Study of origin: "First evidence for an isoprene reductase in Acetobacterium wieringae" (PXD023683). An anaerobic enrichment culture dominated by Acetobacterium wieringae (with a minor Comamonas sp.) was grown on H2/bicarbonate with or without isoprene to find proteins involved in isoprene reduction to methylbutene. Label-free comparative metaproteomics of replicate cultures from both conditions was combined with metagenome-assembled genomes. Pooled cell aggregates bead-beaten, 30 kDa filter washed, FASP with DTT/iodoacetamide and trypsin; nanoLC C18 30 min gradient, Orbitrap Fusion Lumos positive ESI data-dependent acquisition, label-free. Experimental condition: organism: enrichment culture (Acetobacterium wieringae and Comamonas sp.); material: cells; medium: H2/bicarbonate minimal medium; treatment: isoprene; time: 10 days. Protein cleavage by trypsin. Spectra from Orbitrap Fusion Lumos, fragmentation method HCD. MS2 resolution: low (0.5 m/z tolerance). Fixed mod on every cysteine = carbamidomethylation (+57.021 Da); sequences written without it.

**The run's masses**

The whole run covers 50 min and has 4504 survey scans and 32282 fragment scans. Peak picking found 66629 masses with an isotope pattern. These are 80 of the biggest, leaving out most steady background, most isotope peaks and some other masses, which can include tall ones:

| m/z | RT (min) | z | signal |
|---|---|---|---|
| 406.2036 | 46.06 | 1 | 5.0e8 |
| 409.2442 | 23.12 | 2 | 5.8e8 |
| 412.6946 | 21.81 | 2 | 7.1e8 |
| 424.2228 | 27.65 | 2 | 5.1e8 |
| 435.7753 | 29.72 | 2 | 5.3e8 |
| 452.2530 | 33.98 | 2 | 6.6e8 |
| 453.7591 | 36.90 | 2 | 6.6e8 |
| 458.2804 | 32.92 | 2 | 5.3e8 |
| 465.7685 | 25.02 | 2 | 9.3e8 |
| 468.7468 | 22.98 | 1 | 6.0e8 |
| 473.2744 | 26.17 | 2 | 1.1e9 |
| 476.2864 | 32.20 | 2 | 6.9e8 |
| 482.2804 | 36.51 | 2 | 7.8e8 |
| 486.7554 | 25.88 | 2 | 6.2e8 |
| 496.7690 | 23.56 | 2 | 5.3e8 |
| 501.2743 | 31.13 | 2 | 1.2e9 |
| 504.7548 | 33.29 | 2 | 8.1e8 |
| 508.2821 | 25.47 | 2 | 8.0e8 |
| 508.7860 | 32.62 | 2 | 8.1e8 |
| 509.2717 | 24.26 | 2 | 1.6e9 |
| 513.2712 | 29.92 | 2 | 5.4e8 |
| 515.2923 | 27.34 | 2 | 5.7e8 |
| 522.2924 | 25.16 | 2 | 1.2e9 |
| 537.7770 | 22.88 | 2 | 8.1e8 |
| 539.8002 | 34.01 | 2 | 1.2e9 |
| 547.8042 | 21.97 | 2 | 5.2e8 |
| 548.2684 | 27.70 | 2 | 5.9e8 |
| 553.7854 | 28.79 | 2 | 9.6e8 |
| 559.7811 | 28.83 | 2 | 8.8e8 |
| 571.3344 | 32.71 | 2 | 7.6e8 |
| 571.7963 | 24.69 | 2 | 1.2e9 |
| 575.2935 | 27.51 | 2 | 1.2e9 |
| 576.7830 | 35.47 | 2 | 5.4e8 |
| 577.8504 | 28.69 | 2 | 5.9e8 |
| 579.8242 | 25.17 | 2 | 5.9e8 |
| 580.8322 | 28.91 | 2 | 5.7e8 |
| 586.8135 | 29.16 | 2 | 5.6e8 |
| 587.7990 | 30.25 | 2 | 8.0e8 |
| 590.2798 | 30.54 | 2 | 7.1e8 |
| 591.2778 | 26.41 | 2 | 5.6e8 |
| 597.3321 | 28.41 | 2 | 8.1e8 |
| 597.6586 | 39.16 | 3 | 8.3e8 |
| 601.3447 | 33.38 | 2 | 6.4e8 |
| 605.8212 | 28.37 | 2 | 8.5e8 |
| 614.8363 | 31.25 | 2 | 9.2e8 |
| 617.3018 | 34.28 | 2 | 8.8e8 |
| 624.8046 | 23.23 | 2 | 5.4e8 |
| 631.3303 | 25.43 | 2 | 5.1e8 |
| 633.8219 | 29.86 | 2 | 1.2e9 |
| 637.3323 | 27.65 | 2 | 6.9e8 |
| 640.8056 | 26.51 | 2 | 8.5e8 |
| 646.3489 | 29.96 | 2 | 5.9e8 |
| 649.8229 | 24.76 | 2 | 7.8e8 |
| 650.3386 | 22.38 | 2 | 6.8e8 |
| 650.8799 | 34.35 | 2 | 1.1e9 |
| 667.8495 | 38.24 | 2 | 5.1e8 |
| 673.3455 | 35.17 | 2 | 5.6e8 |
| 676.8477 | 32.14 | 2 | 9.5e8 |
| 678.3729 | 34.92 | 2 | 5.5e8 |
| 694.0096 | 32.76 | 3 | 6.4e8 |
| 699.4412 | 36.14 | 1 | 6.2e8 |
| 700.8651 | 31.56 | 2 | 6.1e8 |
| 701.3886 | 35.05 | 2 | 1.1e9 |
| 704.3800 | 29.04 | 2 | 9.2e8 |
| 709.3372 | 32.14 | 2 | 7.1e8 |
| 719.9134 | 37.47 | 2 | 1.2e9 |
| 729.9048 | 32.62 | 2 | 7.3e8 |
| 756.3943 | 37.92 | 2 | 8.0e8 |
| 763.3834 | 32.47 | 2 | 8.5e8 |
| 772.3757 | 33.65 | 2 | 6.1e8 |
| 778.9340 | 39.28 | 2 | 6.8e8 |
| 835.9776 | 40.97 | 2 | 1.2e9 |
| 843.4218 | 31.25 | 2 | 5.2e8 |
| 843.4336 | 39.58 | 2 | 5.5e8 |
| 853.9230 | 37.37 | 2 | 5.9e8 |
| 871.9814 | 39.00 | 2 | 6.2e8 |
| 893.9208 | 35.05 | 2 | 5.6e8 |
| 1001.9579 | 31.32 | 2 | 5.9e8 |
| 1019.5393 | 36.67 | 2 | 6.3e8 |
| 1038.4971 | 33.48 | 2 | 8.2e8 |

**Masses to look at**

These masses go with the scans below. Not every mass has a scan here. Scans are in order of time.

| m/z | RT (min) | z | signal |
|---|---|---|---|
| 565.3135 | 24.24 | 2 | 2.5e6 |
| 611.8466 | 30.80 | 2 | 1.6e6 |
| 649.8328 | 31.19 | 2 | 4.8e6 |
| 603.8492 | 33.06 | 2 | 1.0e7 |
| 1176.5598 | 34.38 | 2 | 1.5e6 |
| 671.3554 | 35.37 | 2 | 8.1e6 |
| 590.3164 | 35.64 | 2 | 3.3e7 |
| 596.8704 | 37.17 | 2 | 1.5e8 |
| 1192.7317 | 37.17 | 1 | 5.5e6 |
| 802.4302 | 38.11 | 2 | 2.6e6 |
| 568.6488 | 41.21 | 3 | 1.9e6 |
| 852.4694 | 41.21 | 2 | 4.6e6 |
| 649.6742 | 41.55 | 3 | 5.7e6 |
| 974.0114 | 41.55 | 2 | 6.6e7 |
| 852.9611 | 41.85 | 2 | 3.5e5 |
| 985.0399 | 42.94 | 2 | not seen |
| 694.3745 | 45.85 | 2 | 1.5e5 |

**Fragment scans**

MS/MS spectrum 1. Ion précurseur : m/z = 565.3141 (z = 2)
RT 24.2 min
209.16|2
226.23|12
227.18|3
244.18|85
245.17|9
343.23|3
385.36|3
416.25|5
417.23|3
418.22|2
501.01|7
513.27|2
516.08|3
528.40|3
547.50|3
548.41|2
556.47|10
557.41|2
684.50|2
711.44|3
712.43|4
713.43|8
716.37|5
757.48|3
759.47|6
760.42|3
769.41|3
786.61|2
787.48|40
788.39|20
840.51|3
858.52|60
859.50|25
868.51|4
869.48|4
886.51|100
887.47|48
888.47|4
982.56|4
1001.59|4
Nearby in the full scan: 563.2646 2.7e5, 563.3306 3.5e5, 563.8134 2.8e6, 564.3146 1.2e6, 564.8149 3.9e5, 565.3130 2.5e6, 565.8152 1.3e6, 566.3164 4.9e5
Rank 1: ERLETSAVPK, near certain
Matched peaks:
y2-18 226.23
y2 244.18
y3 343.23
b4 528.40
parent-18^2 556.47
y7-18 713.43
b6 716.37
a7 759.47
b7-18 769.41
b7 787.48
b7 13C 788.39
a8 858.52
b8-18 868.51
b8 886.51
b8 13C 887.47
y9-18 982.56

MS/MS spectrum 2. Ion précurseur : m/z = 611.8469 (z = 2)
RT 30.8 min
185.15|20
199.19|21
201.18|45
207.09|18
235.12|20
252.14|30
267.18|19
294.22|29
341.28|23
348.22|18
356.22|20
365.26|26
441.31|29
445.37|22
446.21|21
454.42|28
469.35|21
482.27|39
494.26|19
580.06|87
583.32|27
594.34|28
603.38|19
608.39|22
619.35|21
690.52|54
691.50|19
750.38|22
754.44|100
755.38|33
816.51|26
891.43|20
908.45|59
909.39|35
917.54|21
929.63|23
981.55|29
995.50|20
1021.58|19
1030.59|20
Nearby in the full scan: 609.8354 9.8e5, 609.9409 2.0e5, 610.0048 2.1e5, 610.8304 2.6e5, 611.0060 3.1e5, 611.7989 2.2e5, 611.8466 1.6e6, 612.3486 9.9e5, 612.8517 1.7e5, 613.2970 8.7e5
Rank 1: KLNIPSYIM[+15.9949]K, near certain
Matched peaks:
y2 294.22
b3 356.22
a4 441.31
b4 469.35
y8-18^2 482.27
y6 754.44
y6 13C 755.38
b7 816.51
b8 929.63
y8 981.55

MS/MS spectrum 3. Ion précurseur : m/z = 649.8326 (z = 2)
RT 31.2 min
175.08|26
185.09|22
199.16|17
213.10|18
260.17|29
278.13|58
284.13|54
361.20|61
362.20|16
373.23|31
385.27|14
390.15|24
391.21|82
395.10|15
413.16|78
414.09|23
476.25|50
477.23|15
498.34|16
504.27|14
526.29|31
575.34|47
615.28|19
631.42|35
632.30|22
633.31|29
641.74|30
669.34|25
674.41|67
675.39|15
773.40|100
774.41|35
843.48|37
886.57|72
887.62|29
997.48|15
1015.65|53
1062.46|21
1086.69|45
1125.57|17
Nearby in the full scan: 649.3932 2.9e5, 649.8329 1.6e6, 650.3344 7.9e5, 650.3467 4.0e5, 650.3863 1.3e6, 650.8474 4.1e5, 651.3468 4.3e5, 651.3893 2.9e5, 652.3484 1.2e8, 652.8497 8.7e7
Rank 1: no peptide assigned

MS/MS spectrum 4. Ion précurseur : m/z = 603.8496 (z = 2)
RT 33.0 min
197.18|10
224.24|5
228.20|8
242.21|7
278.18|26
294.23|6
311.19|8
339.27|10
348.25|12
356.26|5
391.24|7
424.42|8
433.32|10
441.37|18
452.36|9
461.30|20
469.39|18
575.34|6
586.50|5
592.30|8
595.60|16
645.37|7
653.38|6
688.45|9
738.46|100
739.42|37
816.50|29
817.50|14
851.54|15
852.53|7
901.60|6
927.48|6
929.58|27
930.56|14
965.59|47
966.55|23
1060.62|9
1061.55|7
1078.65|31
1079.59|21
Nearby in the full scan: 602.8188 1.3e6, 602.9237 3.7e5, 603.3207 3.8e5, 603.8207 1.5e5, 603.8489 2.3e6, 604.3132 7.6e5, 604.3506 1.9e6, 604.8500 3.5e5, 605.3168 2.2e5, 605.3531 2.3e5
Compared with scan 2, the neutral mass is about 15.99 Da lighter. Shared peaks include scan 2's b3, b4, b7 and b8. Shifted by that mass: that scan's y2 to 278.18, y6 to 738.46, y8 to 965.59.
Rank 1: KLNIPSYIMK, near certain
Matched peaks:
b2-18 224.24
b2 242.21
y2 278.18
b3-17 339.27
b3 356.26
y3 391.24
a4 441.37
b4-17 452.36
b4 469.39
b6 653.38
y6 738.46
y6 13C 739.42
b7 816.50
b7 13C 817.50
y7 851.54
y7 13C 852.53
a8 901.60
b8 929.58
b8 13C 930.56
y8 965.59
y8 13C 966.55
b9 1060.62
y9 1078.65
y9 13C 1079.59

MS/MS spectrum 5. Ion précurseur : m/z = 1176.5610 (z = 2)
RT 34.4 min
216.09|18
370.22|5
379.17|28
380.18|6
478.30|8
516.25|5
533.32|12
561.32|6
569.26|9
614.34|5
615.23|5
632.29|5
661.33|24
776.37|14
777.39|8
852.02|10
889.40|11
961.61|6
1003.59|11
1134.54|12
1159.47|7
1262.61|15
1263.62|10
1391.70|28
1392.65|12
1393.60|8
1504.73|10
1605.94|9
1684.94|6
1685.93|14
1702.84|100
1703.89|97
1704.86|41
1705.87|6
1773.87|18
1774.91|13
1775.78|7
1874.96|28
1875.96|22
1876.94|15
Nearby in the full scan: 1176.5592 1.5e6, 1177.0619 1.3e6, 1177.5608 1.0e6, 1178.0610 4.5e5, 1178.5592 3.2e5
Rank 1: TNYVTAPTIEQMNIDANTEAR, near certain
Matched peaks:
b2 216.09
b3 379.17
b3 13C 380.18
b4 478.30
b5-18 561.32
b6-18 632.29
y6 661.33
y7 776.37
y7 13C 777.39
y15^2 852.02
y8 889.40
b9 961.61
y9 1003.59
y10 1134.54
y11 1262.61
y11 13C 1263.62
y12 1391.70
y12 13C 1392.65
y13 1504.73
y14 1605.94
y15-18 1684.94
y15 1702.84
y15 13C 1703.89
y16 1773.87
y16 13C 1774.91
y17 1874.96
y17 13C 1875.96
b17 1876.94

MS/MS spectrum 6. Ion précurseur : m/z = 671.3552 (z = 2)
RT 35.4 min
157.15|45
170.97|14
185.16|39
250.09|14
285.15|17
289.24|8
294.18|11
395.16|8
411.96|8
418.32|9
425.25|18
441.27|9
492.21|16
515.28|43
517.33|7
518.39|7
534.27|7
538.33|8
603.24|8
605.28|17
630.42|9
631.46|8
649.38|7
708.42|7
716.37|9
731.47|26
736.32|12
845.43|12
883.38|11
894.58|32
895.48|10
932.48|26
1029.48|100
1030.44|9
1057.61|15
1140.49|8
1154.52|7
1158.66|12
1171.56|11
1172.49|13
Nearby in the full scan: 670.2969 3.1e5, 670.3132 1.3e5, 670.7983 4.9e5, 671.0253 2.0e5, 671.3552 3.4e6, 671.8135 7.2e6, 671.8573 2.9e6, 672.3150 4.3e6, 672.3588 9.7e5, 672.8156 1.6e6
Rank 1: AVNYYTLVEAAK, near certain
Matched peaks:
b3 285.15
y3 289.24
y4 418.32
y5 517.33
y6 630.42
y7 731.47
y8 894.58
y8 13C 895.48
y9 1057.61
y10-17 1154.52
y10 1171.56

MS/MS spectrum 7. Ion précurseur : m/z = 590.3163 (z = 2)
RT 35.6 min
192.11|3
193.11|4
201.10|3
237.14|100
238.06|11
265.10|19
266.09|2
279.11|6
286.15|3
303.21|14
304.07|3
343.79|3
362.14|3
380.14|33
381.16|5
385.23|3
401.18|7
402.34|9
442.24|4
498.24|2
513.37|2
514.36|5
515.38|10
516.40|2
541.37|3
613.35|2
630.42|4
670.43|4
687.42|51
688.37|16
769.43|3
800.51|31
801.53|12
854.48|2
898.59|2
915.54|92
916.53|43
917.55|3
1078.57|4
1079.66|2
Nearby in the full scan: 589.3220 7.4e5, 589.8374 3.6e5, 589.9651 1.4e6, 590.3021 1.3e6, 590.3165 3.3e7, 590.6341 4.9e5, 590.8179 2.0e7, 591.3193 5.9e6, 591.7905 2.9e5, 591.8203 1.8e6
Rank 1: TYDIGDIVGVK, near certain
Matched peaks:
a2 237.14
b2 265.10
y3-17 286.15
y3 303.21
b3-18 362.14
b3 380.14
b3 13C 381.16
y4-17 385.23
y4 402.34
y5 515.38
y5 13C 516.40
y6-17 613.35
y6 630.42
y7-17 670.43
y7 687.42
y7 13C 688.37
y8 800.51
y8 13C 801.53
y9-17 898.59
y9 915.54
y9 13C 916.53
y10 1078.57
y10 13C 1079.66

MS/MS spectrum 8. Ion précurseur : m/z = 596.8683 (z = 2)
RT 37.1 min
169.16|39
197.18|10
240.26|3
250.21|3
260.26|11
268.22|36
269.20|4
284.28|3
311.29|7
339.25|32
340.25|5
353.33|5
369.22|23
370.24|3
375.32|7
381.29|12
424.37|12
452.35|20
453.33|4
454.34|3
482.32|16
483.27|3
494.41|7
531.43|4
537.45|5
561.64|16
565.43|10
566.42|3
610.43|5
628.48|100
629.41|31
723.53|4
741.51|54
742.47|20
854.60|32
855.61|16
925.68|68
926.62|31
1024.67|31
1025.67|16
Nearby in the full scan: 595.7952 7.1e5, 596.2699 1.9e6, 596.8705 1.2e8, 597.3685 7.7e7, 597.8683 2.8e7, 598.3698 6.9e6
Rank 1: APVAILPGVDIK, near certain
Matched peaks:
b2 169.16
a3 240.26
b3-18 250.21
y2 260.26
b3 268.22
a4 311.29
b4 339.25
y3 375.32
a5 424.37
b5 452.35
b5 13C 453.33
y5 531.43
a6 537.45
y11^2 561.64
b6 565.43
b6 13C 566.42
y6-18 610.43
y6 628.48
y6 13C 629.41
y7-18 723.53
y7 741.51
y7 13C 742.47
y8 854.60
y8 13C 855.61
y9 925.68
y9 13C 926.62
y10 1024.67
y10 13C 1025.67

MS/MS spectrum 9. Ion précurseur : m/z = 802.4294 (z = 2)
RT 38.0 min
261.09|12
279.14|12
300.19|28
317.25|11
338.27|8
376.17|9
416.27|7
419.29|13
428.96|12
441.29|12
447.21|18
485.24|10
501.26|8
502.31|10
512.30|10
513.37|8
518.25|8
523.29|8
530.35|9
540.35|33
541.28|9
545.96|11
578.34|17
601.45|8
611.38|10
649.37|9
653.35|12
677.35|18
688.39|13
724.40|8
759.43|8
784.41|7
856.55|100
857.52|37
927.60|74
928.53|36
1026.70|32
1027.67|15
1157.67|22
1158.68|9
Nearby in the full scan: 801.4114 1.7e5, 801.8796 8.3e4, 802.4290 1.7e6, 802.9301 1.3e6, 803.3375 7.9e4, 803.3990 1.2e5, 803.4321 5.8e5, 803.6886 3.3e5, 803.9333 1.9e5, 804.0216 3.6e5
Rank 1: ADLFMVAPASANVIGK, near certain
Matched peaks:
b3 300.19
y3 317.25
y4 416.27
a4 419.29
y9^2 428.96
b4 447.21
y5-18 512.30
y5 530.35
b5 578.34
y6 601.45
a6 649.37
y13^2 653.35
b6 677.35
y7 688.39
y8 759.43
y9 856.55
y9 13C 857.52
y10 927.60
y10 13C 928.53
y11 1026.70
y11 13C 1027.67
y12 1157.67
y12 13C 1158.68

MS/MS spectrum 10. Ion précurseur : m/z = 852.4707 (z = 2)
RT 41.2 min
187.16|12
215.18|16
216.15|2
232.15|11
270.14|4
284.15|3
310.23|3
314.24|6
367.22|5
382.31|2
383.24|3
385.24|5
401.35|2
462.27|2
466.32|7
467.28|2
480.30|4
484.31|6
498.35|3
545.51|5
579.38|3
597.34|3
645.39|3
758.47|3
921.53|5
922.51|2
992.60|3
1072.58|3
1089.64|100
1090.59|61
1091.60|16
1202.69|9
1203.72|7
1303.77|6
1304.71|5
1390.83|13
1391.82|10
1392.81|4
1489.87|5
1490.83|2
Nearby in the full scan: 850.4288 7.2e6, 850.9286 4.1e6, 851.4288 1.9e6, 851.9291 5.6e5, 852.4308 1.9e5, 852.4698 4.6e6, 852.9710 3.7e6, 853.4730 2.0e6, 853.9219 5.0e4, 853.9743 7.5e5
Rank 1: TLVSTLPAYLNALDGR, near certain
Matched peaks:
a2 187.16
b2 215.18
y2 232.15
b3 314.24
b4-18 383.24
b4 401.35
b5-18 484.31
y10^2 545.51
b6-18 597.34
y6 645.39
y7 758.47
y8 921.53
y8 13C 922.51
y9 992.60
y10-17 1072.58
y10 1089.64
y10 13C 1090.59
y11 1202.69
y11 13C 1203.72
y12 1303.77
y12 13C 1304.71
y13 1390.83
y13 13C 1391.82
y14 1489.87
y14 13C 1490.83

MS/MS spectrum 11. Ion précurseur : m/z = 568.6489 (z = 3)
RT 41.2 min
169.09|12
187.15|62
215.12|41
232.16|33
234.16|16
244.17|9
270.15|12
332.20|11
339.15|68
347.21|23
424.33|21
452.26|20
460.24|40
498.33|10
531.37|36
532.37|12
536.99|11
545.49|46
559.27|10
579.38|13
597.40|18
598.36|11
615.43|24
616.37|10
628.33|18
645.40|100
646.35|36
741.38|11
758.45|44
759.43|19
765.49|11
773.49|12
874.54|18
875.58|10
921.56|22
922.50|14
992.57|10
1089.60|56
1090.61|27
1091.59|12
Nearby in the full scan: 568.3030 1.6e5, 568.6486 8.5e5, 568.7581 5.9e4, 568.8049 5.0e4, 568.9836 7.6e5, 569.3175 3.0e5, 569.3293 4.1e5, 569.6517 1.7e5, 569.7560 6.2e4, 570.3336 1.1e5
Same neutral mass as scan 10, at another charge and at about the same time. Shared peaks include that scan's b2, y2, y6, y7, y8, y9, y10 and y10^2.
Rank 1: TLVSTLPAYLNALDGR, near certain
Matched peaks:
a2 187.15
b2 215.12
y2 232.16
y3 347.21
y8-18^2 452.26
y4 460.24
y5 531.37
y5 13C 532.37
y10^2 545.49
b6-18 597.40
b6 615.43
b6 13C 616.37
y6-17 628.33
y6 645.40
y6 13C 646.35
y7-17 741.38
y7 758.45
y7 13C 759.43
b15^2 or b8-18 765.49
y8 921.56
y8 13C 922.50
y9 992.57
y10 1089.60
y10 13C 1090.61

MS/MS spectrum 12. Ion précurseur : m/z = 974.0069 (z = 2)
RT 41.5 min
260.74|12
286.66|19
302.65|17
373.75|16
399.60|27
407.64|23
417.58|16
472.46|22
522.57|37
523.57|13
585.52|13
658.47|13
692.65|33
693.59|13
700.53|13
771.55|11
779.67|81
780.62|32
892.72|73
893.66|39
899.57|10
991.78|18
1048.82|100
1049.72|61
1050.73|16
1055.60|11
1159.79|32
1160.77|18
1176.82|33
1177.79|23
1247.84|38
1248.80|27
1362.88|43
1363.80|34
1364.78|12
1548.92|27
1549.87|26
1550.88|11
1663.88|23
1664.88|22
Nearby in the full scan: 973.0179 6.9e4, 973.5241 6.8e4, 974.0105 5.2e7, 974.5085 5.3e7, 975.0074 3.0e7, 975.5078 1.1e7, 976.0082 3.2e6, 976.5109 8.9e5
Rank 1: LGIDGEDAQGVISGIDFLK, near certain
Matched peaks:
b4 399.60
y3 407.64
y4 522.57
y4 13C 523.57
b6 585.52
y6 692.65
y6 13C 693.59
b7 700.53
b8 771.55
y7 779.67
y7 13C 780.62
y8 892.72
y8 13C 893.66
b9 899.57
y9 991.78
y10 1048.82
y10 13C 1049.72
b11 1055.60
y11-17 1159.79
y11-17 13C 1160.77
y11 1176.82
y11 13C 1177.79
y12 1247.84
y12 13C 1248.80
y13 1362.88
y13 13C 1363.80
y15 1548.92
y15 13C 1549.87
y16 1663.88
y16 13C 1664.88

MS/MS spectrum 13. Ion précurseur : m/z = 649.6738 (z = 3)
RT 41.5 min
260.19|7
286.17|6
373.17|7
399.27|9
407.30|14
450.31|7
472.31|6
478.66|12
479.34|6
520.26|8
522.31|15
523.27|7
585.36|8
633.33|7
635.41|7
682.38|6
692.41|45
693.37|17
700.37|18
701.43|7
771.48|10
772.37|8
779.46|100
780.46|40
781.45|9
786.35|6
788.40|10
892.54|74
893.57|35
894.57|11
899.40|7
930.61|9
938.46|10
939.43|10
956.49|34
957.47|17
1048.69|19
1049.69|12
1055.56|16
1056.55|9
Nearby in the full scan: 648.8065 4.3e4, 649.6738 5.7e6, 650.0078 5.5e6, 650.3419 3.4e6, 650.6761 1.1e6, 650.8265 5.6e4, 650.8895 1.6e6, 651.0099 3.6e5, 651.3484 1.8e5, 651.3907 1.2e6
The same neutral mass as scan 12, at another charge and at about the same time. Recurring here: scan 12's b9, b11, y3, y4, y6, y7, y8 and y10.
Rank 1: LGIDGEDAQGVISGIDFLK, near certain
Matched peaks:
y2 260.19
b4 399.27
y3 407.30
b9^2 450.31
b10^2 478.66
y4 522.31
b6 585.36
y5 635.41
y6 692.41
y6 13C 693.37
b7 700.37
b7 13C 701.43
b8 771.48
y7 779.46
y7 13C 780.46
y8 892.54
y8 13C 893.57
b9 899.40
b10-18 938.46
b10-17 939.43
b10 956.49
b10 13C 957.47
y10 1048.69
y10 13C 1049.69
b11 1055.56
b11 13C 1056.55

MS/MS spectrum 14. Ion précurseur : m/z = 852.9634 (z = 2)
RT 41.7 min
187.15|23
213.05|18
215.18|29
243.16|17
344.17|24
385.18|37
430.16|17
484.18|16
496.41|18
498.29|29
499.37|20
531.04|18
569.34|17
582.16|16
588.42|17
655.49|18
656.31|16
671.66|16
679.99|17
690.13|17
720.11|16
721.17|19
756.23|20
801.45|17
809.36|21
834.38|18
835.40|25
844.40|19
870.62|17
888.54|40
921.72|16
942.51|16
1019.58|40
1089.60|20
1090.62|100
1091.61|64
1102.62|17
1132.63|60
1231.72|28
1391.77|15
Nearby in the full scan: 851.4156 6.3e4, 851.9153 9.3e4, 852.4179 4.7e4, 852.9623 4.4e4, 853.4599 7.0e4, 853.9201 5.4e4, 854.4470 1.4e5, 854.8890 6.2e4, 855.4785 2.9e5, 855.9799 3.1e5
Rank 1: no confident match

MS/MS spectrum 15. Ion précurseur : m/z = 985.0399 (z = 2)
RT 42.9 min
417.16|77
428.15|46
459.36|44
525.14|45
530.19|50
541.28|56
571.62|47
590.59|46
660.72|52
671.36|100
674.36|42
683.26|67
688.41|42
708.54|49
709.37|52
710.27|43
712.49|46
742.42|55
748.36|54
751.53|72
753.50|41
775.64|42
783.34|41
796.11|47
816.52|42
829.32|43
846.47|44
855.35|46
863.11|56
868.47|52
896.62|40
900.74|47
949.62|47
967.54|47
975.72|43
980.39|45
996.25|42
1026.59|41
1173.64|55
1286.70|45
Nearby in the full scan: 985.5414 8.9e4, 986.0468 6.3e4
Rank 1: SPTGGLAVLFGNLAPDGGVVK, likely
Matched peaks:
y5 459.36
y7 671.36
b8 683.26
y8 742.42
y9 855.35
y11 1026.59
y12 1173.64
y13 1286.70

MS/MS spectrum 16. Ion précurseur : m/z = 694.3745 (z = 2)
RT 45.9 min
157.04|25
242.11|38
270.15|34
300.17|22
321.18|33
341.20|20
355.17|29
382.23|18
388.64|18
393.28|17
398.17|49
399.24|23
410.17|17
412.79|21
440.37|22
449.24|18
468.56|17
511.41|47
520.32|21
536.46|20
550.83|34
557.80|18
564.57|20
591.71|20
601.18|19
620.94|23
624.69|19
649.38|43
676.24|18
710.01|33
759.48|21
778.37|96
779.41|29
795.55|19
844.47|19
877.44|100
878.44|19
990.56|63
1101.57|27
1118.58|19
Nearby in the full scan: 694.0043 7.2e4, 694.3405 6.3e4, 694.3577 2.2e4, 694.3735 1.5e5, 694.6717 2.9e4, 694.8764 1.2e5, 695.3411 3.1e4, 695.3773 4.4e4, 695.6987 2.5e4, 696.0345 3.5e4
Rank 1: [+43.0058]-IIQLVEEAQSSK, very likely
Matched peaks:
b1 157.04
a2 242.11
b2 270.15
y3 321.18
b3 398.17
y4 449.24
b4 511.41
y5 520.32
y10-18^2 550.83
y6 649.38
y7 778.37
y7 13C 779.41
y8 877.44
y8 13C 878.44
y9 990.56
y10-17 1101.57
y10 1118.58

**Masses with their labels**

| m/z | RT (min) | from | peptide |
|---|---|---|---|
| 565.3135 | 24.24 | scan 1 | ERLETSAVPK |
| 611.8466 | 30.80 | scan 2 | KLNIPSYIM[+15.9949]K |
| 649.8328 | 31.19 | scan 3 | unassigned |
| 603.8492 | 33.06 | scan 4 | KLNIPSYIMK |
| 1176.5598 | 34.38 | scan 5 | TNYVTAPTIEQMNIDANTEAR |
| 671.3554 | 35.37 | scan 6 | AVNYYTLVEAAK |
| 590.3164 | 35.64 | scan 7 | TYDIGDIVGVK |
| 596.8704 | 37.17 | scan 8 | APVAILPGVDIK |
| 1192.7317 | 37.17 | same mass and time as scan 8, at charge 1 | APVAILPGVDIK |
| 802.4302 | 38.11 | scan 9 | ADLFMVAPASANVIGK |
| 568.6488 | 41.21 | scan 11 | TLVSTLPAYLNALDGR |
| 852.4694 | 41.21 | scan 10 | TLVSTLPAYLNALDGR |
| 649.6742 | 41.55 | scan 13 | LGIDGEDAQGVISGIDFLK |
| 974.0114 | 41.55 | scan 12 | LGIDGEDAQGVISGIDFLK |
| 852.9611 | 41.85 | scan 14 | unassigned |
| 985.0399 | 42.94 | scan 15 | SPTGGLAVLFGNLAPDGGVVK (uncertain) |
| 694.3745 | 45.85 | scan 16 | [+43.0058]-IIQLVEEAQSSK |